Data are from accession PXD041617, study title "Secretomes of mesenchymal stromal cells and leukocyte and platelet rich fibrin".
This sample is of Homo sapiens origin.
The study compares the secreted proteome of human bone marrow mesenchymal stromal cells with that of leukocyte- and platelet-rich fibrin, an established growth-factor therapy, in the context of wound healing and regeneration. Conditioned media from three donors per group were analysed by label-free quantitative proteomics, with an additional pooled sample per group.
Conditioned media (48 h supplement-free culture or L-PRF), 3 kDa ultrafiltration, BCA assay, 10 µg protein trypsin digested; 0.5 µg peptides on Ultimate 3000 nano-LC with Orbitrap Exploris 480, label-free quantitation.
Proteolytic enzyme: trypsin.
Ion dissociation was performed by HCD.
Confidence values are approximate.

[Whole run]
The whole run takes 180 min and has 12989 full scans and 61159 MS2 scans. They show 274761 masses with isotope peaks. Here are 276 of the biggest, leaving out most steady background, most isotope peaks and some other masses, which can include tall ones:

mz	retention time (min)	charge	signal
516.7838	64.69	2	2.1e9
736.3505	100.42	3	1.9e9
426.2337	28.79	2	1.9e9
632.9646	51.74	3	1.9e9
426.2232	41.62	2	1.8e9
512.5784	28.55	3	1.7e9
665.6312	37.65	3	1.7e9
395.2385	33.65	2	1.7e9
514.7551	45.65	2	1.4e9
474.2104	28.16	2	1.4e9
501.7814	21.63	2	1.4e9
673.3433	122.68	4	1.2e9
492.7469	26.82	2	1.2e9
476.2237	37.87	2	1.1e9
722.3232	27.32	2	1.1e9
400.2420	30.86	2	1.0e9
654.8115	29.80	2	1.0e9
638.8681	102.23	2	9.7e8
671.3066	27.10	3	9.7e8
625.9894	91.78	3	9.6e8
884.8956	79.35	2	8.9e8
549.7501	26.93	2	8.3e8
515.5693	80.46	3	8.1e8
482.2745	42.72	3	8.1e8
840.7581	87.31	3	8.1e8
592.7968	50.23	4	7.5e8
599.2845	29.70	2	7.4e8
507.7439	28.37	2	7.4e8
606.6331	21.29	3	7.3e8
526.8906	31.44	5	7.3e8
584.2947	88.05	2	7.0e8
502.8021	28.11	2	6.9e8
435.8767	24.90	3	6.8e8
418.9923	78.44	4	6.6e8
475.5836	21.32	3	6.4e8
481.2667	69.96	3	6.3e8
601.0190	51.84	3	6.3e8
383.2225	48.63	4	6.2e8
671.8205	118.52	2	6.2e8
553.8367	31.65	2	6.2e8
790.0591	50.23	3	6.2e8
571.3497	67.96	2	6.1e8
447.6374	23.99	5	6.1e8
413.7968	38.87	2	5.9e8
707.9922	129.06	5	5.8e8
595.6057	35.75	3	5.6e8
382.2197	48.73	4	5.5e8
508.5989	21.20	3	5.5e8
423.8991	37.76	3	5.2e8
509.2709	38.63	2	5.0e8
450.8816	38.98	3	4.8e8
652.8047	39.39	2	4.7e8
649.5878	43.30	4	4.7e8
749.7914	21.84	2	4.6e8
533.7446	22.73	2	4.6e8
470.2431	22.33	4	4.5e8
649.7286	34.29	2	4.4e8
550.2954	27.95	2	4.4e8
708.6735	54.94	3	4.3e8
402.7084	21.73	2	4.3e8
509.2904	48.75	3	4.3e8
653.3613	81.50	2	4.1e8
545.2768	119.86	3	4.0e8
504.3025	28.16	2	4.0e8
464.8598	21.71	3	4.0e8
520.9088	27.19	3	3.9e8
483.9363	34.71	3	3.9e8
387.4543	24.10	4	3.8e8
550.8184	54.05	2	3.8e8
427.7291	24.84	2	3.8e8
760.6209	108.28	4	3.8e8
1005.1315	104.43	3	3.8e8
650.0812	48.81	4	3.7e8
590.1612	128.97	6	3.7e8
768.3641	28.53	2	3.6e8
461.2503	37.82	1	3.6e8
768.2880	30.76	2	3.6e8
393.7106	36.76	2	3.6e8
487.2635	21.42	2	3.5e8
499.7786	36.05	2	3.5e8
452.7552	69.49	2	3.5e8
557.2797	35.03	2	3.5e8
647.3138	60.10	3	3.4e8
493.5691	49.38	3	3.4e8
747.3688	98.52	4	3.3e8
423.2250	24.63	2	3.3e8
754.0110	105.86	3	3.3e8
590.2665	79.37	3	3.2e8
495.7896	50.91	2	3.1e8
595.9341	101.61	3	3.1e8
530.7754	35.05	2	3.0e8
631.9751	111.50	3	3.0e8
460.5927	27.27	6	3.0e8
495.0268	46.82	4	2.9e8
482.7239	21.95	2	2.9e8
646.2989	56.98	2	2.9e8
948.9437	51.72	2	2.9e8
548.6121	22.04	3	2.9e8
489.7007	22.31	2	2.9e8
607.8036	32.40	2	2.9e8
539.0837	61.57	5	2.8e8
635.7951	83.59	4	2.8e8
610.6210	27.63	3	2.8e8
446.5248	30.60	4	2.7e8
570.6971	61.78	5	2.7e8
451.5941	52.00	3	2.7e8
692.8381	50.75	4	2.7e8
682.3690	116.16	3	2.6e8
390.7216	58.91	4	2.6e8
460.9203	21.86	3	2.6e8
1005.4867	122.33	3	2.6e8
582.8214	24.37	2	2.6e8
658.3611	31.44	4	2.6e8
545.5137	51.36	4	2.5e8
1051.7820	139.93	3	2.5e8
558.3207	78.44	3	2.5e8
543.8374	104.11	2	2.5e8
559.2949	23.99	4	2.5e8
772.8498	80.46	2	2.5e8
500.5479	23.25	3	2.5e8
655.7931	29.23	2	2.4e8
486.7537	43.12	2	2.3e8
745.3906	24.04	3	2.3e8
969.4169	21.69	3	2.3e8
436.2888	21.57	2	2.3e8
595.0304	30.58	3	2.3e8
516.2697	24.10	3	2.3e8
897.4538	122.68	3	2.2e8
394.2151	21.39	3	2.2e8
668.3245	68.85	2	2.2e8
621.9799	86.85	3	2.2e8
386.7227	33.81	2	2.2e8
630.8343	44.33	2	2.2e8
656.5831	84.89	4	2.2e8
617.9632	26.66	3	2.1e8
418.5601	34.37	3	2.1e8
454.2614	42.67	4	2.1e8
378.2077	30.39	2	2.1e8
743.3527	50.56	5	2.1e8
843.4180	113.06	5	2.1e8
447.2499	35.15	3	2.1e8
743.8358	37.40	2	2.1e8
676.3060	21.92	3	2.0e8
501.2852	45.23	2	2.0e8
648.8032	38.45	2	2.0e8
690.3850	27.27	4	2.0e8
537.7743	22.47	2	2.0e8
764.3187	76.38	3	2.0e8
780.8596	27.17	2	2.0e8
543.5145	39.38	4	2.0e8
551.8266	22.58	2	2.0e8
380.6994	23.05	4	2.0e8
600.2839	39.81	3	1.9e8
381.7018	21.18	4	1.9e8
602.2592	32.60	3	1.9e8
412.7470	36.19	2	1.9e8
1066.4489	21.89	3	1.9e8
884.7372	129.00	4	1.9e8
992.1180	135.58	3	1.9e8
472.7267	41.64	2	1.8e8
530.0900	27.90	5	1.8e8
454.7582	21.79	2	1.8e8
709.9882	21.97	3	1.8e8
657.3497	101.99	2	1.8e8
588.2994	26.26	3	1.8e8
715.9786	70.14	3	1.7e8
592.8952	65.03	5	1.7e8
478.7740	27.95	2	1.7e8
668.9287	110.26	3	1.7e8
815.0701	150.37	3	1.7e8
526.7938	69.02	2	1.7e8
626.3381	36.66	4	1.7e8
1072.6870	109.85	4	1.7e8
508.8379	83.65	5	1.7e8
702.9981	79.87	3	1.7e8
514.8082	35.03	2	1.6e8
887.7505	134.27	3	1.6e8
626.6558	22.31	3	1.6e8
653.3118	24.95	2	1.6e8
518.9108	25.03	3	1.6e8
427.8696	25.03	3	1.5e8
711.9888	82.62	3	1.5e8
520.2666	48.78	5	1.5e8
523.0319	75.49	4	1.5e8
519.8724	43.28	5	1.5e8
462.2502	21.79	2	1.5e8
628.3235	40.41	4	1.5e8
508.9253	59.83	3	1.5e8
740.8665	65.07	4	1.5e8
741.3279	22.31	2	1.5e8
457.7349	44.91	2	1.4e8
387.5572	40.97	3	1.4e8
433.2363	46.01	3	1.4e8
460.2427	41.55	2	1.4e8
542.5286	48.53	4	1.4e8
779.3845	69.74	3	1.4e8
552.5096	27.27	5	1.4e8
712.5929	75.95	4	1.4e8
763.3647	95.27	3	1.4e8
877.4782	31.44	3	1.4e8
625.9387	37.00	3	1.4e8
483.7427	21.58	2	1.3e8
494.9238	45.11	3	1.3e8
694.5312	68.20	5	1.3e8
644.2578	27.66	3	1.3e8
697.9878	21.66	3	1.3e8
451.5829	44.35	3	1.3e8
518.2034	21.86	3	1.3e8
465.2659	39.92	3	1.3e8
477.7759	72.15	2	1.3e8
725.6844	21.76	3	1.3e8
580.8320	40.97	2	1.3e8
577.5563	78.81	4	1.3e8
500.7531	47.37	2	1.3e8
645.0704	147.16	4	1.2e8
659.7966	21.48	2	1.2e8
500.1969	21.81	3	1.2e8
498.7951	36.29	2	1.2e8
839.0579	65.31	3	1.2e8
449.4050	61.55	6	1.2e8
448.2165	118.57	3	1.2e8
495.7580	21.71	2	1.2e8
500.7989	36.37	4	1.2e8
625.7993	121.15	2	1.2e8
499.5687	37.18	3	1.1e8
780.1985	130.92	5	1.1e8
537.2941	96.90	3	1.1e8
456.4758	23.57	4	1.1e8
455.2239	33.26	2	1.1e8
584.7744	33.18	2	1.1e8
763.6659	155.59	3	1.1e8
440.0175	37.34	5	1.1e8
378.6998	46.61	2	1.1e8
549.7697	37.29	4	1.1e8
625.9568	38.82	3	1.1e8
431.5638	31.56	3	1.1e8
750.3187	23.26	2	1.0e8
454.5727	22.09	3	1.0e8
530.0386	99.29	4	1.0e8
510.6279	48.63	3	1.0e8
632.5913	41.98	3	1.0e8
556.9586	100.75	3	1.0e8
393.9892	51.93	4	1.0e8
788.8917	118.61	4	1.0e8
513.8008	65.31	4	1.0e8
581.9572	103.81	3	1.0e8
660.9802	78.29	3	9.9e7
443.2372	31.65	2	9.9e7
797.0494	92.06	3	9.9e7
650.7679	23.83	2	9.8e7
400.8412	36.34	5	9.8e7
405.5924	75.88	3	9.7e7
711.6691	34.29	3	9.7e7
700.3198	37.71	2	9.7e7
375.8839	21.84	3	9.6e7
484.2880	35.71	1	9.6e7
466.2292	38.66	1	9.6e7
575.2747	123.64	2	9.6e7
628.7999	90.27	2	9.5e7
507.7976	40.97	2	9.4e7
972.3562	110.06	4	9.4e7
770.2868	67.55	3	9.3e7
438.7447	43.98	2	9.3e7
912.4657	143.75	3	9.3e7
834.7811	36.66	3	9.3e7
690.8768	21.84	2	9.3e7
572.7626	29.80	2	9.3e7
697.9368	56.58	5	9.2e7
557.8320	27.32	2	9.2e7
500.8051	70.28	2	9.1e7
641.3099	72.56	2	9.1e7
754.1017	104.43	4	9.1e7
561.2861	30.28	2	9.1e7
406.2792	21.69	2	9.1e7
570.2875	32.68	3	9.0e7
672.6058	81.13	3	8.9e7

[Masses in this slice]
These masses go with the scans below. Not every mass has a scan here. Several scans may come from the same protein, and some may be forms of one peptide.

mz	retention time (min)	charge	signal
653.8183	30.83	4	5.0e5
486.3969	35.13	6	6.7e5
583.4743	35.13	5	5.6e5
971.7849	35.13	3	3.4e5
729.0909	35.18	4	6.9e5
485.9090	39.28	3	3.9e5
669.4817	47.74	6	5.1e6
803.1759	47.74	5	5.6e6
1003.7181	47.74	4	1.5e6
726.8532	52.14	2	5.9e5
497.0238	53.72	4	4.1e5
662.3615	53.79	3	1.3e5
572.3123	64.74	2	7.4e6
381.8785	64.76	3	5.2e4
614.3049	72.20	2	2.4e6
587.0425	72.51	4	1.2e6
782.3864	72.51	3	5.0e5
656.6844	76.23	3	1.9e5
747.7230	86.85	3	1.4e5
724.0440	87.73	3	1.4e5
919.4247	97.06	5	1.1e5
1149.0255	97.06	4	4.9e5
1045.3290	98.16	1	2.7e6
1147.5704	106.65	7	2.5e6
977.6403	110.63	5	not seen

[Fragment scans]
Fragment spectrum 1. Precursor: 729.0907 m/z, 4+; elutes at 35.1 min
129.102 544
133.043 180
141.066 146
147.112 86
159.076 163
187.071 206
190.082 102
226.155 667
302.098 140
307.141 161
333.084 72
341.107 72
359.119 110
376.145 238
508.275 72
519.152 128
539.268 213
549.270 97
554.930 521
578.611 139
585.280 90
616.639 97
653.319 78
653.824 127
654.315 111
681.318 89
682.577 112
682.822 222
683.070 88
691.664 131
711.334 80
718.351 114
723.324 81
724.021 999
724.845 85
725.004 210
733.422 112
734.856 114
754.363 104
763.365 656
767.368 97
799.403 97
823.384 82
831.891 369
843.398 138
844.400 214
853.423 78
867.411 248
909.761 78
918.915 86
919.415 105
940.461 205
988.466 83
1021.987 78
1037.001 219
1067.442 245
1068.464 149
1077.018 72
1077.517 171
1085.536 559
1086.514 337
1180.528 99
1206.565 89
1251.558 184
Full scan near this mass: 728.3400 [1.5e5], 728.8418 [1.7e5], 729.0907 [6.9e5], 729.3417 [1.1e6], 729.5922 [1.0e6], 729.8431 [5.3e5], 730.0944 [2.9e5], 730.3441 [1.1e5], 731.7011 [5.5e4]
Explained peaks:
ion	m/z
y18^3+	724.021
int PK	226.155
y12^2+	763.365
y18^2+	1085.536
y1-H2O	129.102
y13^3+	554.930
y13^2+	831.891
y14^2+	867.411
b10	1067.442
y23^4+ iso1	682.822
y17^2+	1037.001
y8^2+	539.268
b2	187.071
y7	940.461
b12	1251.558
C(cam) immonium	133.043
y8	1077.517
a2	159.076
y2	307.141
b3	302.098
y14^3+	578.611
y17^3+	691.664
b5	519.152
y11^2+	734.856
y23^4+	682.577
b4	359.119
b17^2+ iso1	919.415
y5	754.363
b11	1180.528
y9	1206.565
y23^4+ iso2	683.070
y1	147.112
b17^2+	918.915
y16^2+	988.466
y13-NH3^2+	823.384
b14^2+	723.324
y24^4+	711.334
y23^3+	909.761
y10^2+	653.319
y6	853.423
int DGC[Carbamidomethyl]	333.084
y18-NH3^2+	1077.018
int PPEIA	508.275
b4-H2O	341.107
Likeliest peptide: ADDGC[Carbamidomethyl]PKPPEIAHGYVEHSVRYQC[Carbamidomethyl]K
Estimated confidence: firm, 99%
Protein: Haptoglobin (HP, P00738)

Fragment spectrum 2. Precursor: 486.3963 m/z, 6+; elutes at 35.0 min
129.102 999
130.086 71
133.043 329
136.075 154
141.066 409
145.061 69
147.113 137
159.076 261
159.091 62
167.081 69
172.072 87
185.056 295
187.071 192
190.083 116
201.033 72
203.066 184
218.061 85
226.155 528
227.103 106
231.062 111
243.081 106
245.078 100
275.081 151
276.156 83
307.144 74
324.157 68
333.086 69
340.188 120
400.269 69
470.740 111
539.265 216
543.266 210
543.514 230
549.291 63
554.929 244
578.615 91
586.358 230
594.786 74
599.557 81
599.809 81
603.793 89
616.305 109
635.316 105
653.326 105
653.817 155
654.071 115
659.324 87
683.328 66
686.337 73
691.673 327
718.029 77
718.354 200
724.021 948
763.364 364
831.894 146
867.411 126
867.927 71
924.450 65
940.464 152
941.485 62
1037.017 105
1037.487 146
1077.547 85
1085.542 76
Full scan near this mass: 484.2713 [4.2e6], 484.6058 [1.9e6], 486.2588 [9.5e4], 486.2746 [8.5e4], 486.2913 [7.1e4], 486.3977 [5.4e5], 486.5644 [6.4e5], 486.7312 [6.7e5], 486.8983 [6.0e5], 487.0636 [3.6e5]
The same neutral mass as scan 1, at another charge and at about the same time. Recurring here: scan 1's y13^2+, y13^3+, y14^2+, y14^3+, y17^2+, y17^3+, y18^2+ and y18^3+.
Explained peaks:
ion	m/z
y1-H2O	129.102
y18^3+	724.021
int PK	226.155
y12^2+	763.364
C(cam) immonium	133.043
y17^3+	691.673
a2	159.076
y13^3+	554.929
y8^2+	539.265
b2	187.071
int DD-CO	203.066
Y immonium	136.075
y7	940.464
y13^2+	831.894
y1	147.113
y14^2+	867.411
int PEI	340.188
y7^2+	470.740
int DD	231.062
y15^3+	616.305
int PE	227.103
y17^2+	1037.017
y10^2+	653.326
y14^3+	578.615
y9^2+	603.793
y16^3+	659.324
y8	1077.547
int GC[Carbamidomethyl]	218.061
y18^2+	1085.542
y9-H2O^2+	594.786
y2	307.144
y1-NH3	130.086
int DGC[Carbamidomethyl]	333.086
int PPE	324.157
Likeliest peptide: ADDGC[Carbamidomethyl]PKPPEIAHGYVEHSVRYQC[Carbamidomethyl]K
Estimated confidence: firm, 99%
Protein: Haptoglobin (HP, P00738)

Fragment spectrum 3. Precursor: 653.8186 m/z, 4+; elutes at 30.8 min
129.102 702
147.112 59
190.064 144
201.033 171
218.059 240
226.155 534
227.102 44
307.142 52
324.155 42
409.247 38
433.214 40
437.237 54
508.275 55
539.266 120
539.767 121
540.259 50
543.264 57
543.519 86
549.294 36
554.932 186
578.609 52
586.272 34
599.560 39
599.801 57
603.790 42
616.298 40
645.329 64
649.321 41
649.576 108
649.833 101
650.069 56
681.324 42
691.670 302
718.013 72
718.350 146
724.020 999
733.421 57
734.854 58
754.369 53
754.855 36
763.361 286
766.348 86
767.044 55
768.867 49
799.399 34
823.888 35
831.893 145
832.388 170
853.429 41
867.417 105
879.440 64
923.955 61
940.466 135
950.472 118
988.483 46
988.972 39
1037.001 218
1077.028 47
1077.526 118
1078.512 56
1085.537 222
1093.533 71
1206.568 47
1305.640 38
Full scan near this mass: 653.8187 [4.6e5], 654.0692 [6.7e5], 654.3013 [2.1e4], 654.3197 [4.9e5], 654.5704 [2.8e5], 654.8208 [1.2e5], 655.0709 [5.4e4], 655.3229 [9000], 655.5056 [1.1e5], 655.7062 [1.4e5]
Relative to scan 1, this peptide measures about 301.09 Da lighter. Shared peaks include that scan's y13^3+, y14^2+, y14^3+, y16^2+, y17^2+, y17^3+, y18^2+ and y18^3+. Shifted by that mass: that scan's b5 to 218.059 (b2 here), b10 to 766.348 (b7 here), b11 to 879.440 (b8 here), b12 to 950.472 (b9 here).
Explained peaks:
ion	m/z
y18^3+	724.020
y1-H2O	129.102
int PK	226.155
y17^3+	691.670
y12^2+	763.361
b2	218.059
y18^2+	1085.537
y17^2+	1037.001
y13^3+	554.932
y13^2+ iso1	832.388
y13^2+	831.893
a2	190.064
y7	940.466
y8^2+ iso1	539.767
y8^2+	539.266
b9	950.472
y8	1077.526
precursor-H2O^4+ iso1	649.576
y14^2+	867.417
b7	766.348
b8	879.440
y15^2+	923.955
y1	147.112
y11^2+	734.854
int PPEIA	508.275
int PPEI	437.237
y5	754.369
y14^3+	578.609
y2	307.142
b5	540.259
y9	1206.568
y16^2+	988.483
int PE	227.102
int PPE	324.155
y9^2+	603.790
precursor-H2O^4+	649.321
y6	853.429
y15^3+	616.298
y10	1305.640
y12-NH3^2+	754.855
Likeliest peptide: GC[Carbamidomethyl]PKPPEIAHGYVEHSVRYQC[Carbamidomethyl]K
Estimated confidence: firm, 99%
Protein: Haptoglobin (HP, P00738)

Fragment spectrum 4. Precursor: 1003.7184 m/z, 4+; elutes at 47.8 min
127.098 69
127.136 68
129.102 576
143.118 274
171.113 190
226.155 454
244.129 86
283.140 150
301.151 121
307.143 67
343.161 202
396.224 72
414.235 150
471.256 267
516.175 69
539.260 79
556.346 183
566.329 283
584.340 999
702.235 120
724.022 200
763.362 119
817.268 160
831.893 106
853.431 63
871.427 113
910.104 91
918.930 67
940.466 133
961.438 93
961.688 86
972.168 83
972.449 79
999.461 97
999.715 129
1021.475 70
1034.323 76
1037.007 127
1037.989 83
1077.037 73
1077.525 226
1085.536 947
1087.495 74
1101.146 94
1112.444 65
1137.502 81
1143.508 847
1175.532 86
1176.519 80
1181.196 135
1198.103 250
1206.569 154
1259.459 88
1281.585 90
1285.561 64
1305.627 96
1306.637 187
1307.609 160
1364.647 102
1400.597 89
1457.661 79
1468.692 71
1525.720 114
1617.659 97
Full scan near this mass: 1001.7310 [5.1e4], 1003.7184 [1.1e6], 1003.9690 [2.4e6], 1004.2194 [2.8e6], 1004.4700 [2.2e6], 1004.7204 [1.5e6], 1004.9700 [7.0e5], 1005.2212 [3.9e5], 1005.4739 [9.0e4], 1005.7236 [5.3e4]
Compared with scan 2, this peptide measures about 1098.51 Da heavier. The peaks in common include scan 2's y7, y8, y8^2+, y12^2+, y13^2+, y17^2+, y18^2+ and y18^3+. Shifted by that mass: scan 2's b2 to 1285.561 (b12 here).
Explained peaks:
ion	m/z
b6	584.340
y18^2+	1085.536
y29^3+	1143.508
y1-H2O	129.102
int PK	226.155
b6-H2O	566.329
a2	143.118
b5	471.256
y20^2+	1198.103
y8	1077.525
b4	343.161
y18^3+	724.022
b2	171.113
y22^2+	1306.637
a6	556.346
y9	1206.569
int GDKL	414.235
y30^3+	1181.196
y7	940.466
precursor-NH3^4+ iso1	999.715
y17^2+	1037.007
int GDK	301.151
int PEC[Carbamidomethyl]EAD	702.235
y12^2+	763.362
y12	1525.720
y22^3+	871.427
y13^2+	831.893
precursor-NH3^4+	999.461
b15	1617.659
y10	1305.627
b13	1400.597
b22^2+	1175.532
int DK	244.129
y8^2+	539.260
y11	1468.692
int PEC[Carbamidomethyl]E	516.175
y2	307.143
b12	1285.561
y6	853.431
Likeliest peptide: AVGDKLPEC[Carbamidomethyl]EADDGC[Carbamidomethyl]PKPPEIAHGYVEHSVRYQC[Carbamidomethyl]K
Estimated confidence: firm, 99%
Protein: Haptoglobin (HP, P00738)

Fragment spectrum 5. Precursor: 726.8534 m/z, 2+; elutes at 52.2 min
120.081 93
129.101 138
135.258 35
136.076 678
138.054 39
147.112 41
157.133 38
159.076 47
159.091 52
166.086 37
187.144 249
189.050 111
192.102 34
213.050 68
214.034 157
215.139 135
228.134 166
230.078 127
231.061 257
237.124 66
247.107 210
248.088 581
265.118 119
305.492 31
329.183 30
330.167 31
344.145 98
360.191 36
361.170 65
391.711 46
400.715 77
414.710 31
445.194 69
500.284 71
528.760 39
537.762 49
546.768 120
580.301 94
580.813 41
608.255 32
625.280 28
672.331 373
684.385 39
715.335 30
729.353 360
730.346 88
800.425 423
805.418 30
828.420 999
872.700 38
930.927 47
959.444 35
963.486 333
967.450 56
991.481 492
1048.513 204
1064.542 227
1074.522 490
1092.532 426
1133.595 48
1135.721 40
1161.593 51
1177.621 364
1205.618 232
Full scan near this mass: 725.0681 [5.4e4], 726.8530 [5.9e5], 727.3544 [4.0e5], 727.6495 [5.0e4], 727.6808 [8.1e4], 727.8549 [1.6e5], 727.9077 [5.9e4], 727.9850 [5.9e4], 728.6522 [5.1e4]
Explained peaks:
ion	m/z
b8	828.420
Y immonium	136.076
y2	248.088
b9	991.481
b10-H2O	1074.522
b10	1092.532
a8	800.425
b6	672.331
a11	1177.621
b7	729.353
a9	963.486
y2-NH3	231.061
int TL-CO	187.144
b11	1205.618
a10	1064.542
int YT-H2O	247.107
int LN	228.134
int TL	215.139
y2-H2O	230.078
b10^2+	546.768
int YT	265.118
y3-NH3	344.145
b4	500.284
y4-NH3	445.194
int YT-CO	237.124
y3	361.170
b10-H2O^2+	537.762
y5-NH3	608.255
b8^2+	414.710
int TLN	329.183
y5	625.280
Likeliest peptide: LRTEGDGVYTLND
Estimated confidence: firm, 99%
Protein: Haptoglobin (HP, P00738) (or a close relative)

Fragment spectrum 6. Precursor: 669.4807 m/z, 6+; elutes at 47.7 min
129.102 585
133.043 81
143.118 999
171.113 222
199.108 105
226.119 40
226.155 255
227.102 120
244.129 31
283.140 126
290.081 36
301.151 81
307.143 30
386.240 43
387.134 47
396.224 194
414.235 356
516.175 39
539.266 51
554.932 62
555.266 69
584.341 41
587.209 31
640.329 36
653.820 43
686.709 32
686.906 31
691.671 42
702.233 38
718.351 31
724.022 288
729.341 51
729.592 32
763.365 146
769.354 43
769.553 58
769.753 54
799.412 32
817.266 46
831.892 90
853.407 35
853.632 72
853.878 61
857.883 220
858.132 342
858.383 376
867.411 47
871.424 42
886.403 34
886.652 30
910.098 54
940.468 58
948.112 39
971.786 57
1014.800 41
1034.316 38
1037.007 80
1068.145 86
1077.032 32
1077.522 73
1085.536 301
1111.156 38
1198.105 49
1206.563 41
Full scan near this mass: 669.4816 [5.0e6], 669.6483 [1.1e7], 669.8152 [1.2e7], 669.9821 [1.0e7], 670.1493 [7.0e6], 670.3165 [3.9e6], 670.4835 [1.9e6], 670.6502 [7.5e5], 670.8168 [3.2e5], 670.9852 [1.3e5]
The same neutral mass as scan 4, at another charge and at about the same time. Recurring here: scan 4's y9, y12^2+, y13^2+, y17^2+, y18^2+, y18^3+, y20^2+ and y22^3+.
Explained peaks:
ion	m/z
a2	143.118
y1-H2O	129.102
int GDKL	414.235
y18^2+	1085.536
y18^3+	724.022
int PK	226.155
b2	171.113
y12^2+	763.365
int PE	227.102
int PE-CO	199.108
y13^2+	831.892
y27^3+	1068.145
C(cam) immonium	133.043
int GDK	301.151
y17^2+	1037.007
y8	1077.522
y13^3+ iso1	555.266
y13^3+	554.932
y7	940.468
y25^3+	971.786
y8^2+	539.266
y20^2+	1198.105
int PEC[Carbamidomethyl]	387.134
y14^2+	867.411
y22^3+	871.424
y17^3+	691.671
b6	584.341
y9	1206.563
y26^3+	1014.800
int PEC[Carbamidomethyl]E	516.175
y24^3+	948.112
y28^3+	1111.156
int EC[Carbamidomethyl]	290.081
int PEC[Carbamidomethyl]EA	587.209
int DK	244.129
y2	307.143
Likeliest peptide: AVGDKLPEC[Carbamidomethyl]EADDGC[Carbamidomethyl]PKPPEIAHGYVEHSVRYQC[Carbamidomethyl]K
Estimated confidence: firm, 99%
Protein: Haptoglobin (HP, P00738)

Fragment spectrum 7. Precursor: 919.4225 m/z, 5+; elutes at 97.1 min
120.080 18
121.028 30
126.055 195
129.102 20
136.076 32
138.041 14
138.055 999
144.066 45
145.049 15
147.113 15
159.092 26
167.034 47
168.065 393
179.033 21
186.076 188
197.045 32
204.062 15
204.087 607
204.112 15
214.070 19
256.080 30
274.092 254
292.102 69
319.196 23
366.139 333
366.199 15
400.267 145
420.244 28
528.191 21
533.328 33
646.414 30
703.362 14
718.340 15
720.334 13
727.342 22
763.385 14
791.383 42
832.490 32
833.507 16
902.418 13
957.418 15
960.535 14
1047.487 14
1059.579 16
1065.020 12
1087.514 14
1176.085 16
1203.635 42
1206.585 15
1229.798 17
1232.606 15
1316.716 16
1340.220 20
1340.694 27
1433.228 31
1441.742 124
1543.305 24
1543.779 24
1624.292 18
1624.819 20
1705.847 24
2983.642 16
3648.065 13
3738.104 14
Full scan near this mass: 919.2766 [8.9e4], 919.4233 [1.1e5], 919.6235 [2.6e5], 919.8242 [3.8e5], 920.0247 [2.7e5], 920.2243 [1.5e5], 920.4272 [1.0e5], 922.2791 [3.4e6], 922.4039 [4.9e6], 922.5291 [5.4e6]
Explained peaks:
ion	m/z
HexNAc fragment	138.055
HexNAc	204.087
HexNAc-2H2O	168.065
HexHexNAc	366.139
NeuAc-H2O	274.092
HexNAc-H2O	186.076
NeuAc	292.102
HexNAc fragment	144.066
y10	1203.635
y5	533.328
y7	832.490
y6	646.414
y4	420.244
W immonium	159.092
y3	319.196
Hex2HexNAc	528.191
y1-H2O	129.102
Y2+Fuc^2+	1624.292
y11	1316.716
Y5^5+	718.340
y1	147.113
Likeliest peptide: M[Oxidation]VSHHNLTTGATLINEQWLLTTAK with an N-glycan of about 1898 Da, composition not settled
Estimated confidence: good, 90%
Protein: Haptoglobin (HP, P00738) (or a close relative)

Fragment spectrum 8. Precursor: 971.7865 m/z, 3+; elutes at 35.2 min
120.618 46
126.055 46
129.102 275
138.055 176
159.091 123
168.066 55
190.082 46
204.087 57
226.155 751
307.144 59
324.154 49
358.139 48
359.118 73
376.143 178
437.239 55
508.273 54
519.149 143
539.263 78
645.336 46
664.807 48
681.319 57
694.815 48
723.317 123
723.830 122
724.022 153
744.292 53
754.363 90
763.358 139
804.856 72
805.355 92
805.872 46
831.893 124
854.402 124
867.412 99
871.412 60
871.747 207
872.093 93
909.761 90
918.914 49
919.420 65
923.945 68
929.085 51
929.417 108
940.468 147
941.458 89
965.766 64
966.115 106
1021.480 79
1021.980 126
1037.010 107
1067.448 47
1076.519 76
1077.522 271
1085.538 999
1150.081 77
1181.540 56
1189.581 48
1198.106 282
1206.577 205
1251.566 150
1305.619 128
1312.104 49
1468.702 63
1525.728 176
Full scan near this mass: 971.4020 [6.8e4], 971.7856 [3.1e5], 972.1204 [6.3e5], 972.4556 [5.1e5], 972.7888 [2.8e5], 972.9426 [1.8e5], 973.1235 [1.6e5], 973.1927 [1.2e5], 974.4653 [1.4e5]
The same neutral mass as scan 2, in a different charge state and at about the same time. Recurring here: scan 2's y2, y7, y8^2+, y12^2+, y13^2+, y14^2+, y17^2+ and y18^2+.
Explained peaks:
ion	m/z
y18^2+	1085.538
int PK	226.155
y20^2+	1198.106
y1-H2O	129.102
y8	1077.522
y9	1206.577
y12	1525.728
b12	1251.566
y7	940.468
b5	519.149
y12^2+	763.358
y10	1305.619
y13^2+	831.893
b16^2+	854.402
b14^2+	723.317
y17^2+	1037.010
precursor-NH3^3+	966.115
y14^2+	867.412
b15^2+ iso1	805.355
y5	754.363
y23^3+	909.761
y8^2+	539.263
y18-H2O^2+	1076.519
b4	359.118
b15^2+	804.856
y15^2+	923.945
b17^2+ iso1	919.420
precursor-H2O^3+	965.766
y11	1468.702
y2	307.144
int PPEI	437.239
int PPEIA	508.273
b7	744.292
b17^2+	918.914
int PPE	324.154
y20-NH3^2+	1189.581
b13^2+	694.815
b10	1067.448
int PPEIAH	645.336
Likeliest peptide: ADDGC[Carbamidomethyl]PKPPEIAHGYVEHSVRYQC[Carbamidomethyl]K
Estimated confidence: firm, 99%
Protein: Haptoglobin (HP, P00738)

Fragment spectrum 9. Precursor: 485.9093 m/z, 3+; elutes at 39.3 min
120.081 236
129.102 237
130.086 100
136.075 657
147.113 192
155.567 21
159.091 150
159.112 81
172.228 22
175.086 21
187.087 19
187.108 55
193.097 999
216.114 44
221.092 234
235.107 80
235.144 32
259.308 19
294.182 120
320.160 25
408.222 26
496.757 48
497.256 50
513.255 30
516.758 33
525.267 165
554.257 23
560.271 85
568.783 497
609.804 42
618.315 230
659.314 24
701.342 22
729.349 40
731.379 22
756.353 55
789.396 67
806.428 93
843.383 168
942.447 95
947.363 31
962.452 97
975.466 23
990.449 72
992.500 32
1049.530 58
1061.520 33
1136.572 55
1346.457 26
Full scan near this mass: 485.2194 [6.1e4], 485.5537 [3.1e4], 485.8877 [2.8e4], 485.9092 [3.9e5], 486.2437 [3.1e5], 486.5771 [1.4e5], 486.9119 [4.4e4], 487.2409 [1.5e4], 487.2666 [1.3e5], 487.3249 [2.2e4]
Explained peaks:
ion	m/z
a2	193.097
Y immonium	136.075
y10^2+	568.783
y1-H2O	129.102
F immonium	120.081
b2	221.092
y11^2+	618.315
y1	147.113
y9^2+	525.267
W immonium	159.091
y2	294.182
y1-NH3	130.086
y7	806.428
y10-NH3^2+	560.271
int VS-CO	159.112
y7-NH3	789.396
y9	1049.530
y10	1136.572
int VS	187.108
y8^2+ iso1	497.256
y8^2+	496.757
y11-NH3^2+	609.804
y9-NH3^2+	516.758
y8	992.500
y3	408.222
b3	320.160
y8-NH3	975.466
Likeliest peptide: GYVSGWGRNANFK
Estimated confidence: firm, 99%
Protein: Haptoglobin (HP, P00738)

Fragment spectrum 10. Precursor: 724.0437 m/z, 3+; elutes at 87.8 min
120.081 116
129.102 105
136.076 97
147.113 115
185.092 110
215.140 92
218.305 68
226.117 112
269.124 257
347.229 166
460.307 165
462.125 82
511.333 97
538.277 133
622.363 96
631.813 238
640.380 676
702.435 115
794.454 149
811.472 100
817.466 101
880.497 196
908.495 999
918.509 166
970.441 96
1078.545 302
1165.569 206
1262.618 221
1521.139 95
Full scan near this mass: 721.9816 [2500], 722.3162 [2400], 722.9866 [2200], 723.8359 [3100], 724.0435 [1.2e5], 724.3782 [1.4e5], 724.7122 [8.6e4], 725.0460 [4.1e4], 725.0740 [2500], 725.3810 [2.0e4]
Explained peaks:
ion	m/z
b8	908.495
b5	640.380
y9	1078.545
int PGN	269.124
y11^2+	631.813
y11	1262.618
y10	1165.569
a8	880.497
y8	918.509
y3	347.229
y4	460.307
b7	794.454
b10-NH3^2+	538.277
y1	147.113
y6	702.435
int QP	226.117
int PS	185.092
y1-H2O	129.102
y7	817.466
int LRIQ	511.333
b5-H2O	622.363
a2	215.140
Likeliest peptide: ELRIQPGNPSC[Carbamidomethyl]TDLELSLK
Estimated confidence: firm, 99%
Protein: AP-1 complex subunit beta-1 (AP1B1, Q10567)

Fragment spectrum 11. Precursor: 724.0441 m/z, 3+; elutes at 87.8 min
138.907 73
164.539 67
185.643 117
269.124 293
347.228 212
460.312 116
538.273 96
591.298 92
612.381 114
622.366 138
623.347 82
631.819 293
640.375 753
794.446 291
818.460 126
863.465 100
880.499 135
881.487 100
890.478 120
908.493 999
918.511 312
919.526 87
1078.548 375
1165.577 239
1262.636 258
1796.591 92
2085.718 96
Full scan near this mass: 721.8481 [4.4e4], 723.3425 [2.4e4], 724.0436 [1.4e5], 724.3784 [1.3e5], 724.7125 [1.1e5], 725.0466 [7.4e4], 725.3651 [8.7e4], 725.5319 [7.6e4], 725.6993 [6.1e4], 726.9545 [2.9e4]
Same precursor as scan 10 and at about the same time. Shared peaks include scan 10's b8, y3, y4, y8, y9, y10, y11 and y11^2+.
Explained peaks:
ion	m/z
b8	908.493
b5	640.375
y9	1078.548
y8	918.511
int PGN	269.124
y11^2+	631.819
b7	794.446
y11	1262.636
y10	1165.577
y3	347.228
b5-H2O	622.366
a8	880.499
b8-H2O	890.478
y4	460.312
a5	612.381
b10-NH3^2+	538.273
y16^3+	591.298
b5-NH3	623.347
Likeliest peptide: ELRIQPGNPSC[Carbamidomethyl]TDLELSLK
Estimated confidence: good, 90%
Protein: AP-1 complex subunit beta-1 (AP1B1, Q10567)

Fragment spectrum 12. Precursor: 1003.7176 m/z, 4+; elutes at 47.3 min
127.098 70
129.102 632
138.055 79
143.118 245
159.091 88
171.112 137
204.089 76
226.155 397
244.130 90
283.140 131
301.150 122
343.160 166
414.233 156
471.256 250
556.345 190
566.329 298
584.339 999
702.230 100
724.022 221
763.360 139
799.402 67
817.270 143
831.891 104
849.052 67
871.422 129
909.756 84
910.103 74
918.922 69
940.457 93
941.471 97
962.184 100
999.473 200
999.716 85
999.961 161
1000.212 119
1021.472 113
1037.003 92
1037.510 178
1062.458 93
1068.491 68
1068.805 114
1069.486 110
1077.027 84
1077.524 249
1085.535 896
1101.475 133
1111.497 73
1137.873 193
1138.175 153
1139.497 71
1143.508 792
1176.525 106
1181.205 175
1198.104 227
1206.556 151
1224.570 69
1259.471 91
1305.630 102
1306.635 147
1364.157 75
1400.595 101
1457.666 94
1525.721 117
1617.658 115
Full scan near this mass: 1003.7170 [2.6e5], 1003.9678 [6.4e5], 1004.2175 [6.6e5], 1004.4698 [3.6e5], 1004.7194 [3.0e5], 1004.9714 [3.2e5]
The same neutral mass as scan 6, in a different charge state and at about the same time. The peaks in common include that scan's y9, y12^2+, y13^2+, y17^2+, y18^2+, y18^3+, y20^2+ and y22^3+.
Explained peaks:
ion	m/z
b6	584.339
y18^2+	1085.535
y29^3+	1143.508
y1-H2O	129.102
int PK	226.155
b6-H2O	566.329
b5	471.256
y8	1077.524
a2	143.118
y20^2+	1198.104
y18^3+	724.022
precursor-NH3^4+	999.473
a6	556.345
y17^2+ iso1	1037.510
y30^3+	1181.205
b4	343.160
precursor-NH3^4+ iso2	999.961
int GDKL	414.233
y9	1206.556
y22^2+	1306.635
y12^2+	763.360
b2	171.112
y22^3+	871.422
int GDK	301.150
precursor-NH3^4+ iso3	1000.212
y12	1525.721
b15	1617.658
y13^2+	831.891
y10	1305.630
b13	1400.595
y7	940.457
y17^2+	1037.003
int DK	244.130
precursor-NH3^4+ iso1	999.716
y18-NH3^2+	1077.027
y23^3+	909.756
y23^2+	1364.157
Likeliest peptide: AVGDKLPEC[Carbamidomethyl]EADDGC[Carbamidomethyl]PKPPEIAHGYVEHSVRYQC[Carbamidomethyl]K
Estimated confidence: good, 90%
Protein: Haptoglobin (HP, P00738)

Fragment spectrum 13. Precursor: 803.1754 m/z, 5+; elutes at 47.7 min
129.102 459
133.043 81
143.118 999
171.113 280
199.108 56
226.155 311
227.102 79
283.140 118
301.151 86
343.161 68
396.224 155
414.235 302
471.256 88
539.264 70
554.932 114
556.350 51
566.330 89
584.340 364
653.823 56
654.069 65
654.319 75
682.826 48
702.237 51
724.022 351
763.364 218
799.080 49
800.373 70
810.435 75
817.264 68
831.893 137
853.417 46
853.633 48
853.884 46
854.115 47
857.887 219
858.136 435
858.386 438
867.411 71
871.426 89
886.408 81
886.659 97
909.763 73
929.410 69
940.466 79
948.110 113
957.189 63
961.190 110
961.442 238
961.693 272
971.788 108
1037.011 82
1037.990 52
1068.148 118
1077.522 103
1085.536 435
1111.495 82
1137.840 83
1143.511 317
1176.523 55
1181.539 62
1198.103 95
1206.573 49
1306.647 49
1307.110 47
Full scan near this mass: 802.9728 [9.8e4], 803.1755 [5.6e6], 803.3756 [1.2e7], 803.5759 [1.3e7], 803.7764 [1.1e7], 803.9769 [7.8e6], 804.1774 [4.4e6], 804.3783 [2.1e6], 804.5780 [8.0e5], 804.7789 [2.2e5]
Same neutral mass as scan 6, at another charge and at about the same time. The peaks in common include that scan's y17^2+, y18^2+, y18^3+, y20^2+, y22^3+, y24^3+, y25^3+ and y27^3+.
Explained peaks:
ion	m/z
a2	143.118
y1-H2O	129.102
y18^2+	1085.536
b6	584.340
y18^3+	724.022
y29^3+	1143.511
int PK	226.155
int GDKL	414.235
b2	171.113
y12^2+	763.364
y13^2+	831.893
y27^3+	1068.148
y13^3+	554.932
y24^3+	948.110
y25^3+	971.788
y8	1077.522
y20^2+	1198.103
b6-H2O	566.330
y22^3+	871.426
b5	471.256
int GDK	301.151
y17^2+	1037.011
C(cam) immonium	133.043
y7	940.466
int PE	227.102
b8	810.435
y23^3+	909.763
y14^2+	867.411
y8^2+	539.264
b4	343.161
int PE-CO	199.108
int PEC[Carbamidomethyl]EAD	702.237
y9	1206.573
Likeliest peptide: AVGDKLPEC[Carbamidomethyl]EADDGC[Carbamidomethyl]PKPPEIAHGYVEHSVRYQC[Carbamidomethyl]K
Estimated confidence: firm, 99%
Protein: Haptoglobin (HP, P00738)

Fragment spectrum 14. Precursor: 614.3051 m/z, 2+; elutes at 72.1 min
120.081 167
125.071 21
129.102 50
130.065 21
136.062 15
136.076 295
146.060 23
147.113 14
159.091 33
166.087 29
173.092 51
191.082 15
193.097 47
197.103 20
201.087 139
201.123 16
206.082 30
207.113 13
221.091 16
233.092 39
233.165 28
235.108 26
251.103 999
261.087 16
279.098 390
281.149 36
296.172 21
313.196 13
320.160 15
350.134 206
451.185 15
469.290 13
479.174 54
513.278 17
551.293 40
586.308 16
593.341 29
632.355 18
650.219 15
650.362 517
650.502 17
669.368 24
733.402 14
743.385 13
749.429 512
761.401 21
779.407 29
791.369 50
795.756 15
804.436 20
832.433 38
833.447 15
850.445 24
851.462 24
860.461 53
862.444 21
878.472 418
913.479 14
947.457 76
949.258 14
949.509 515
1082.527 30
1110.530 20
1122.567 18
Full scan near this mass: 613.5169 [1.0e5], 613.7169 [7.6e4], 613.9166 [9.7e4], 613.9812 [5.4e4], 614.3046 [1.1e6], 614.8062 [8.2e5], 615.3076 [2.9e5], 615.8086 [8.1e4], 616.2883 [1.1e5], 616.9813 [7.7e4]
Explained peaks:
ion	m/z
a2	251.103
y6	650.362
y9	949.509
y7	749.429
y8	878.472
b2	279.098
Y immonium	136.076
b3	350.134
int AE	201.087
b9	947.457
b4	479.174
y8-H2O	860.461
int AE-CO	173.092
b7	791.369
int GY-CO	193.097
y2	281.149
a10	1082.527
y5	593.341
int YA	235.108
b10	1110.530
int GY	221.091
b2-H2O	261.087
y3-H2O	320.160
a4	451.185
int VGR	313.196
int YA-CO	207.113
Likeliest peptide: DYAEVGRVGYV
Estimated confidence: firm, 99%
Protein: Haptoglobin (HP, P00738)

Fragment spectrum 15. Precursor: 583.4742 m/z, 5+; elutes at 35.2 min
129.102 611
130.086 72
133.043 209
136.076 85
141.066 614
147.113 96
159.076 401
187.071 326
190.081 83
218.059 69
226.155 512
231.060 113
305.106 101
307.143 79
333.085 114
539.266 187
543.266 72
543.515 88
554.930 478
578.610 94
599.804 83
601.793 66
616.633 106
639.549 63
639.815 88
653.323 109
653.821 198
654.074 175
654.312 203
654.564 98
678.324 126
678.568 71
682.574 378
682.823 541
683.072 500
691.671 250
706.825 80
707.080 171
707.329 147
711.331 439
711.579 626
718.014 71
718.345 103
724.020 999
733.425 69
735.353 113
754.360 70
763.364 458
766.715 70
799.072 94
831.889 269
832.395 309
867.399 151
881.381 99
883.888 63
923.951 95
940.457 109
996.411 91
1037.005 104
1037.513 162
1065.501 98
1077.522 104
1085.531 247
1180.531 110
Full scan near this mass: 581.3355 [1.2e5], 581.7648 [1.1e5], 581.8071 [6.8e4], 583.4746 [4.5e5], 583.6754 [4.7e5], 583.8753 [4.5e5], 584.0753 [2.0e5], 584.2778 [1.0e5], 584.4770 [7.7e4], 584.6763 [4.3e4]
Same neutral mass as scan 2, at another charge and at about the same time. Shared peaks include that scan's y13^2+, y13^3+, y14^2+, y14^3+, y17^2+, y17^3+, y18^2+ and y18^3+.
Explained peaks:
ion	m/z
y18^3+	724.020
y1-H2O	129.102
y13^3+	554.930
y12^2+	763.364
a2	159.076
b2	187.071
y13^2+ iso1	832.395
y13^2+	831.889
y17^3+	691.671
y18^2+	1085.531
C(cam) immonium	133.043
y8^2+	539.266
y17^2+ iso1	1037.513
y14^2+	867.399
int DGC[Carbamidomethyl]	333.085
b11	1180.531
y10^2+	653.323
y7	940.457
y8	1077.522
y17^2+	1037.005
y1	147.113
y15^2+	923.951
y20^3+	799.072
y14^3+	578.610
Y immonium	136.076
y2	307.143
y1-NH3	130.086
y19^3+	766.715
y5	754.360
Likeliest peptide: ADDGC[Carbamidomethyl]PKPPEIAHGYVEHSVRYQC[Carbamidomethyl]K
Estimated confidence: firm, 99%
Protein: Haptoglobin (HP, P00738)

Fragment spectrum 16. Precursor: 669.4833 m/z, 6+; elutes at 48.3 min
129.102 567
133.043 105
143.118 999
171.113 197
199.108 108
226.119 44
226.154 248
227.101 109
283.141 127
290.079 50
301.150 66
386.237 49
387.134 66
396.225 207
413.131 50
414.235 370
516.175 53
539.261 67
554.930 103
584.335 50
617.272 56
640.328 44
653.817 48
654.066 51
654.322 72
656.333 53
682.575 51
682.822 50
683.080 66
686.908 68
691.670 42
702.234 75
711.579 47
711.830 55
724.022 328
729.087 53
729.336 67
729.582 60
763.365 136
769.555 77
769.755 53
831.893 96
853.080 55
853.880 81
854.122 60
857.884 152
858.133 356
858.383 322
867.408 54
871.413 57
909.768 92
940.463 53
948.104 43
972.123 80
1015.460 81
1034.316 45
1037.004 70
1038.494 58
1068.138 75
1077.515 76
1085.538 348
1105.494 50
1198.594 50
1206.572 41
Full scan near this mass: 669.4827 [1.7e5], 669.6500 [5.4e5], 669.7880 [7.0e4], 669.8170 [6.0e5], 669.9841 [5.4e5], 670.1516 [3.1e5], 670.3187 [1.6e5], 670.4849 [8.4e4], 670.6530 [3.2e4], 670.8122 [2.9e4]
The same neutral mass as scan 4, in a different charge state and at about the same time. The peaks in common include that scan's y8^2+, y9, y12^2+, y13^2+, y17^2+, y18^2+, y18^3+ and y22^3+.
Explained peaks:
ion	m/z
a2	143.118
y1-H2O	129.102
int GDKL	414.235
y18^2+	1085.538
y18^3+	724.022
b2	171.113
y12^2+	763.365
C(cam) immonium	133.043
y13^3+	554.930
y13^2+	831.893
y23^3+	909.768
y8	1077.515
y27^3+	1068.138
y17^2+	1037.004
y8^2+	539.261
int GDK	301.150
int PEC[Carbamidomethyl]	387.134
y22^3+	871.413
y14^2+	867.408
y7	940.463
int PEC[Carbamidomethyl]E	516.175
b6	584.335
y24^3+	948.104
y17^3+	691.670
y9	1206.572
Likeliest peptide: AVGDKLPEC[Carbamidomethyl]EADDGC[Carbamidomethyl]PKPPEIAHGYVEHSVRYQC[Carbamidomethyl]K
Estimated confidence: good, 90%
Protein: Haptoglobin (HP, P00738)

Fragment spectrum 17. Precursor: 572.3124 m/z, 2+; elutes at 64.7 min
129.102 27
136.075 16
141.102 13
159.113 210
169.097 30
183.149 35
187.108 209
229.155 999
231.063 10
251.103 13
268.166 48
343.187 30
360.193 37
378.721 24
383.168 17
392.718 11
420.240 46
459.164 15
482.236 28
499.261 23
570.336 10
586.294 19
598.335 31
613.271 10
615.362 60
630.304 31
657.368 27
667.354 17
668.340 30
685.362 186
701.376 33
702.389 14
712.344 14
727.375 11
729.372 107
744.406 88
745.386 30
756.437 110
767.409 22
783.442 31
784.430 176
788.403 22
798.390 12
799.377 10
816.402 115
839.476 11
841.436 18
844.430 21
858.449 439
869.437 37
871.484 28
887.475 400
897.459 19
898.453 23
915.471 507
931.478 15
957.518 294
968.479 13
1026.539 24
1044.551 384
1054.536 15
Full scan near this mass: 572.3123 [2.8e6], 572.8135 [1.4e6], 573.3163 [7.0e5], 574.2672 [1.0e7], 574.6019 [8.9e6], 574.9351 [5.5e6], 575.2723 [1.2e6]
Explained peaks:
ion	m/z
y2	229.155
b8	915.471
y7	858.449
a8	887.475
y9	1044.551
y8	957.518
a2	159.113
b2	187.108
b6	685.362
b7	784.430
a7	756.437
y6	744.406
y5	615.362
b3-H2O	268.166
y3	360.193
y5-NH3	598.335
b2-H2O	169.097
b6^2+	343.187
b6-NH3	668.340
a6	657.368
y9-H2O	1026.539
b8-NH3	898.453
int VNER	499.261
b7-NH3	767.409
b8-H2O	897.459
b6-H2O	667.354
b7^2+	392.718
y6-NH3	727.375
Likeliest peptide: VSVNERVMPI
Estimated confidence: firm, 99%
Protein: Haptoglobin (HP, P00738)

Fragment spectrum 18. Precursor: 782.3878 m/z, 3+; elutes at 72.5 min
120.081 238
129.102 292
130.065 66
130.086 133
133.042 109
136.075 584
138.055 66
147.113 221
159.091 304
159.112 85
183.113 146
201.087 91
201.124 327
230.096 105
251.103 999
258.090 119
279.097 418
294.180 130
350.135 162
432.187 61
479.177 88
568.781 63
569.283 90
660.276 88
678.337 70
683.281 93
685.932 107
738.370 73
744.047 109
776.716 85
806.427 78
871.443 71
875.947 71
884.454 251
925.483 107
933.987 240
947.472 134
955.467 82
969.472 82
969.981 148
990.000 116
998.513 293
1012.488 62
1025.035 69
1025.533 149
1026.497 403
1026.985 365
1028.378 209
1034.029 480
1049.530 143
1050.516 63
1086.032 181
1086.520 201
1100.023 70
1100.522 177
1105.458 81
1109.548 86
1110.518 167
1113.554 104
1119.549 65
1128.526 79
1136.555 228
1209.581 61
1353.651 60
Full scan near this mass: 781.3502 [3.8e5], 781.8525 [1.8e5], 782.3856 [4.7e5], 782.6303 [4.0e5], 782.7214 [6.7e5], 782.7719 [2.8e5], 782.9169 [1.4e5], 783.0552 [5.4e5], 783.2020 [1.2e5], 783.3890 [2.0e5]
Relative to scan 9, this peptide measures about 889.44 Da heavier. Recurring here: scan 9's y1, y2, y7, y9, y10 and y10^2+. Shifted by that mass: that scan's b2 to 1110.518 (b10 here), b3 to 1209.581 (b11 here).
Explained peaks:
ion	m/z
a2	251.103
Y immonium	136.075
y19^2+	1034.029
b2	279.097
b19^2+	1026.497
W immonium	159.091
y18^2+	998.513
y1-H2O	129.102
y16^2+	884.454
y17^2+	933.987
F immonium	120.081
y10	1136.555
y1	147.113
b20^2+ iso1	1100.522
b10	1110.518
b3	350.135
y19-NH3^2+	1025.533
b18^2+ iso1	969.981
y9	1049.530
b9	947.472
y1-NH3	130.086
y2	294.180
y18-NH3^2+	990.000
y20^3+	744.047
y17-NH3^2+	925.483
int AE	201.087
b4	479.177
precursor-NH3^3+	776.716
b18^2+	969.472
y7	806.427
y16-NH3^2+	875.947
b20^2+	1100.023
y19-H2O^2+	1025.035
y10-NH3	1119.549
y10^2+	568.781
b11	1209.581
b13	1353.651
Likeliest peptide: DYAEVGRVGYVSGWGRNANFK
Estimated confidence: firm, 99%
Protein: Haptoglobin (HP, P00738)

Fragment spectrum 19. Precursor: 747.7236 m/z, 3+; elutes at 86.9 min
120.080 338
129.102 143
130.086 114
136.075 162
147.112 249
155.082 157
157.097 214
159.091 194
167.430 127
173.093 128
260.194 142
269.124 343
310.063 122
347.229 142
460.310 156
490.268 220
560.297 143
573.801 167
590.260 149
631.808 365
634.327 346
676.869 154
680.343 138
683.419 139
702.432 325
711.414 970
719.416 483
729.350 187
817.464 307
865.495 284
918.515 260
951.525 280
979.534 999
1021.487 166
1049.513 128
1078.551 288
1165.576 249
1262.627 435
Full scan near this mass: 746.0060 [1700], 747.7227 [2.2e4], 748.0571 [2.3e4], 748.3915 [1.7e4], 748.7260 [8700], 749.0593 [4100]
Against scan 11, this peptide measures about 71.04 Da heavier. Recurring here: that scan's y3, y4, y8, y9, y10, y11 and y11^2+. Moved by the same mass: that scan's b5 to 711.414 (b6 here), b7 to 865.495 (b8 here), b8 to 979.534 (b9 here).
Explained peaks:
ion	m/z
b9	979.534
b6	711.414
y11	1262.627
y11^2+	631.808
int PGN	269.124
y6	702.432
y7	817.464
y9	1078.551
b8	865.495
y8	918.515
y10	1165.576
y1	147.112
b9^2+	490.268
b11-NH3^2+	573.801
int PG	155.082
y4	460.310
y1-H2O	129.102
y3	347.229
y2	260.194
a6	683.419
a2	173.093
y1-NH3	130.086
Likeliest peptide: AELRIQPGNPSC[Carbamidomethyl]TDLELSLK
Estimated confidence: firm, 99%
Protein: AP-1 complex subunit beta-1 (AP1B1, Q10567)

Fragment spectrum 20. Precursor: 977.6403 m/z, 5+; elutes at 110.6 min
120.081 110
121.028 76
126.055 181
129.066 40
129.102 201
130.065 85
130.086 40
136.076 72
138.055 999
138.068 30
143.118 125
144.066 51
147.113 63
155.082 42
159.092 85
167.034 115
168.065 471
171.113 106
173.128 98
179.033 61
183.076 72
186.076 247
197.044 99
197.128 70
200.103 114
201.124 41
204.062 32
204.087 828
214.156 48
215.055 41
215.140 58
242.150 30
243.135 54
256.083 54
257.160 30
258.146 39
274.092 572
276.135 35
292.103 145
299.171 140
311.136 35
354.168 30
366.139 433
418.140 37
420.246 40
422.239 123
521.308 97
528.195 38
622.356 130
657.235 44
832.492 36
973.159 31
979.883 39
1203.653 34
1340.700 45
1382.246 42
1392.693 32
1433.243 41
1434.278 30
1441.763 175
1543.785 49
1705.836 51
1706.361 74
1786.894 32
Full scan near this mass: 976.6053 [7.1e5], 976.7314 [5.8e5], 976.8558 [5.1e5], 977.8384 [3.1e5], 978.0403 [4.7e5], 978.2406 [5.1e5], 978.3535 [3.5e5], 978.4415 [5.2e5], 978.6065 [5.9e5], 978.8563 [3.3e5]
Explained peaks: -
Likeliest peptide: no reliable match

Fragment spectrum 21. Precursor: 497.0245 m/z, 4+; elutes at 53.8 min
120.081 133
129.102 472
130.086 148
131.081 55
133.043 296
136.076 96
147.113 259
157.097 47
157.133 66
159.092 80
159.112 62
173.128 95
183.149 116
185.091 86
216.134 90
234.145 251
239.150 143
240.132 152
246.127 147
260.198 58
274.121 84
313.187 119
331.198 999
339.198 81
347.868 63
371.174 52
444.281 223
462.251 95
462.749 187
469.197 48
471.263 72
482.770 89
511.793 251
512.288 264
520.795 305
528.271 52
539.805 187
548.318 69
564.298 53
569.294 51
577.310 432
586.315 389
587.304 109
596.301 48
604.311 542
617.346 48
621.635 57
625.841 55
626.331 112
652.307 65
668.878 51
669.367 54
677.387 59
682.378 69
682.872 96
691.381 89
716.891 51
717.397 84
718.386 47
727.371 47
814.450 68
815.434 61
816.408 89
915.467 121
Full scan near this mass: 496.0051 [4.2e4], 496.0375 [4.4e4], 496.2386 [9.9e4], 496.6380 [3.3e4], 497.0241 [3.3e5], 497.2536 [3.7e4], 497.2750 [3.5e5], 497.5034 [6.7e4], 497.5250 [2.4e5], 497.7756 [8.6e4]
Explained peaks:
ion	m/z
y3	331.198
y5	604.311
y1-H2O	129.102
b10-H2O^2+	577.310
b10^2+	586.315
b9^2+	520.795
C(cam) immonium	133.043
b9-NH3^2+	512.288
y1	147.113
y2	234.145
b9-H2O^2+	511.793
y4	444.281
b8-NH3^2+	462.749
b2-NH3	240.132
y1-NH3	130.086
int IC[Carbamidomethyl]-CO	246.127
b2-H2O	239.150
b2-H2O^2+	120.081
y3-H2O	313.187
b11-NH3^2+	626.331
b12-NH3^2+	682.872
b8-H2O^2+	462.251
y2-H2O	216.134
b12^2+	691.381
int PS	185.091
y6	717.397
int IC[Carbamidomethyl]	274.121
b8^2+	471.263
b12-H2O^2+	682.378
y7	814.450
y14^2+	815.434
b11-H2O^2+	625.841
int PIC[Carbamidomethyl]	371.174
y3-H2O^2+	157.097
Likeliest peptide: QKVSVNERVMPIC[Carbamidomethyl]LPSK
Estimated confidence: firm, 99%
Protein: Haptoglobin (HP, P00738)

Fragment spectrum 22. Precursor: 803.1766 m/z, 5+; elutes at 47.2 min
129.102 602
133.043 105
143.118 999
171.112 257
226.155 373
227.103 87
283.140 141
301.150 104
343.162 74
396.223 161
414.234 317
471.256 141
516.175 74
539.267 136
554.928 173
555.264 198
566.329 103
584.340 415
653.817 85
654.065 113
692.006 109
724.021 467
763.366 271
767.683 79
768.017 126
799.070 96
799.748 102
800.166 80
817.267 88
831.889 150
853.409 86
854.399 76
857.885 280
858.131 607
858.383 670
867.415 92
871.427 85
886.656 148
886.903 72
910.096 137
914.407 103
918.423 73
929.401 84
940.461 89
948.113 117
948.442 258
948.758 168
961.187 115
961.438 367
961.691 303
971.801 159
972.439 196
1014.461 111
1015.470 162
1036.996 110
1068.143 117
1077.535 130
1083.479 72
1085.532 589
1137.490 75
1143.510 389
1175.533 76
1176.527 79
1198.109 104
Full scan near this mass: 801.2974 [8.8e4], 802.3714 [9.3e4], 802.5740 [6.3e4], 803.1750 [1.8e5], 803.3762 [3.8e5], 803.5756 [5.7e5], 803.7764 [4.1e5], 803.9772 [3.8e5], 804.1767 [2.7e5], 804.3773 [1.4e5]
The same neutral mass as scan 4, at another charge. Shared peaks include scan 4's y12^2+, y13^2+, y17^2+, y18^2+, y18^3+, y20^2+, y22^3+ and y29^3+.
Explained peaks:
ion	m/z
a2	143.118
y1-H2O	129.102
y18^2+	1085.532
y18^3+	724.021
b6	584.340
y29^3+	1143.510
int PK	226.155
b18-H2O^2+	961.438
int GDKL	414.234
y12^2+	763.366
y24^3+ iso1	948.442
b2	171.112
y13^3+ iso1	555.264
y13^3+	554.928
y25^3+	971.801
y13^2+	831.889
b5	471.256
y8^2+	539.267
y8	1077.535
y27^3+	1068.143
y24^3+	948.113
y17^2+	1036.996
C(cam) immonium	133.043
y20^2+	1198.109
int GDK	301.150
b6-H2O	566.329
y20^3+	799.070
y14^2+	867.415
y7	940.461
int PE	227.103
y22^3+	871.427
b22^2+	1175.533
b4	343.162
int PEC[Carbamidomethyl]E	516.175
b20^2+	1083.479
Likeliest peptide: AVGDKLPEC[Carbamidomethyl]EADDGC[Carbamidomethyl]PKPPEIAHGYVEHSVRYQC[Carbamidomethyl]K
Estimated confidence: firm, 99%
Protein: Haptoglobin (HP, P00738)

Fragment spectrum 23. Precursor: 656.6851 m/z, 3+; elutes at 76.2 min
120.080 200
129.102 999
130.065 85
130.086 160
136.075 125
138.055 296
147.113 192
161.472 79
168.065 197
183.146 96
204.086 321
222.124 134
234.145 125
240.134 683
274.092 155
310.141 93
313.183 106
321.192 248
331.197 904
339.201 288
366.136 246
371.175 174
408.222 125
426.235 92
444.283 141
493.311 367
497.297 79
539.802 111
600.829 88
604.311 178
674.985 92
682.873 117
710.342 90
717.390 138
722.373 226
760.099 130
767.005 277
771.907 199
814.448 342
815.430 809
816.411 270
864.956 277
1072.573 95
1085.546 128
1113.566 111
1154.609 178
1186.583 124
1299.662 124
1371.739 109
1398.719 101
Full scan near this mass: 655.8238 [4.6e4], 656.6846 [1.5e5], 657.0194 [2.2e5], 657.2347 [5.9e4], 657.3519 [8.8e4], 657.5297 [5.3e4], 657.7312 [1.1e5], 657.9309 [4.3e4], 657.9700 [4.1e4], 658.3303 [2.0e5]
Against scan 21, this peptide measures about 17.04 Da lighter. Recurring here: that scan's y1, y2, y3, y4, y5, y6, y7 and y14^2+. Moved by the same mass, divided by the ion's charge: that scan's b12^2+ to 682.873.
Explained peaks:
ion	m/z
y1-H2O	129.102
y3	331.197
y14^2+	815.430
b2	240.134
y7	814.448
b3	339.201
y15^2+	864.956
b3-H2O	321.192
y12^2+	722.373
y13^2+	771.907
y1	147.113
y5	604.311
b10	1154.609
int PIC[Carbamidomethyl]	371.175
y1-NH3	130.086
y4	444.283
y6	717.390
b2-H2O	222.124
b4-H2O	408.222
y2	234.145
b12^2+	682.873
y3-H2O	313.183
b4	426.235
y10^2+	600.829
Likeliest peptide: [Gln->pyro-Glu]-QKVSVNERVMPIC[Carbamidomethyl]LPSK
Estimated confidence: firm, 99%
Protein: Haptoglobin (HP, P00738)

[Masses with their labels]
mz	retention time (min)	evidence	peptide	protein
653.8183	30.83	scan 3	GC[Carbamidomethyl]PKPPEIAHGYVEHSVRYQC[Carbamidomethyl]K	HP
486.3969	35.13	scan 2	ADDGC[Carbamidomethyl]PKPPEIAHGYVEHSVRYQC[Carbamidomethyl]K	HP
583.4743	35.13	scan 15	ADDGC[Carbamidomethyl]PKPPEIAHGYVEHSVRYQC[Carbamidomethyl]K	HP
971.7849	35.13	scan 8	ADDGC[Carbamidomethyl]PKPPEIAHGYVEHSVRYQC[Carbamidomethyl]K	HP
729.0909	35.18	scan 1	ADDGC[Carbamidomethyl]PKPPEIAHGYVEHSVRYQC[Carbamidomethyl]K	HP
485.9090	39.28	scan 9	GYVSGWGRNANFK	HP
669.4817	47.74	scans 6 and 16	AVGDKLPEC[Carbamidomethyl]EADDGC[Carbamidomethyl]PKPPEIAHGYVEHSVRYQC[Carbamidomethyl]K	HP
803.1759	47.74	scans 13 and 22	AVGDKLPEC[Carbamidomethyl]EADDGC[Carbamidomethyl]PKPPEIAHGYVEHSVRYQC[Carbamidomethyl]K	HP
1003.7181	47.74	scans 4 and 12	AVGDKLPEC[Carbamidomethyl]EADDGC[Carbamidomethyl]PKPPEIAHGYVEHSVRYQC[Carbamidomethyl]K	HP
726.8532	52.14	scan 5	LRTEGDGVYTLND	HP (or a close relative)
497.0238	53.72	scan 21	QKVSVNERVMPIC[Carbamidomethyl]LPSK	HP
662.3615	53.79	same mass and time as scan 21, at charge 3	QKVSVNERVMPIC[Carbamidomethyl]LPSK	HP
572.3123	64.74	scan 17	VSVNERVMPI	HP
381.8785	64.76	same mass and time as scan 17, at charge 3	VSVNERVMPI	HP
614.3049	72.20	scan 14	DYAEVGRVGYV	HP
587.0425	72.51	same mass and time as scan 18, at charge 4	DYAEVGRVGYVSGWGRNANFK	HP
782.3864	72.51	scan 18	DYAEVGRVGYVSGWGRNANFK	HP
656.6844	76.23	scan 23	[Gln->pyro-Glu]-QKVSVNERVMPIC[Carbamidomethyl]LPSK	HP
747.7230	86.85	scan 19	AELRIQPGNPSC[Carbamidomethyl]TDLELSLK	AP1B1
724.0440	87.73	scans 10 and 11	ELRIQPGNPSC[Carbamidomethyl]TDLELSLK	AP1B1
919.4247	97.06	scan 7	M[Oxidation]VSHHNLTTGATLINEQWLLTTAK plus an N-glycan near 1898 Da; its composition is open	HP (or a close relative)
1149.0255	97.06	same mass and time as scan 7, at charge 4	M[Oxidation]VSHHNLTTGATLINEQWLLTTAK, glycosylated (about 1898 Da of glycan, composition uncertain)	HP (or a close relative)
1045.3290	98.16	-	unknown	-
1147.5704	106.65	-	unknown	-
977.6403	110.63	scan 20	unknown	-

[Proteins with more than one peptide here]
- Scans 1, 2, 3, 4, 5, 6, 7, 8, 9, 12, 13, 14, 15, 16, 17, 18, 21, 22 and 23: 10 peptides of Haptoglobin (HP, P00738). These scans cover residues 29-53, 58-70, 78-112, 179-202 and 254-291 of its 406 residues. 2 of the peptides could also come from a close relative.
- Scans 10, 11 and 19: 2 peptides of AP-1 complex subunit beta-1 (AP1B1, Q10567). These scans cover residues 910-929 of its 949 residues.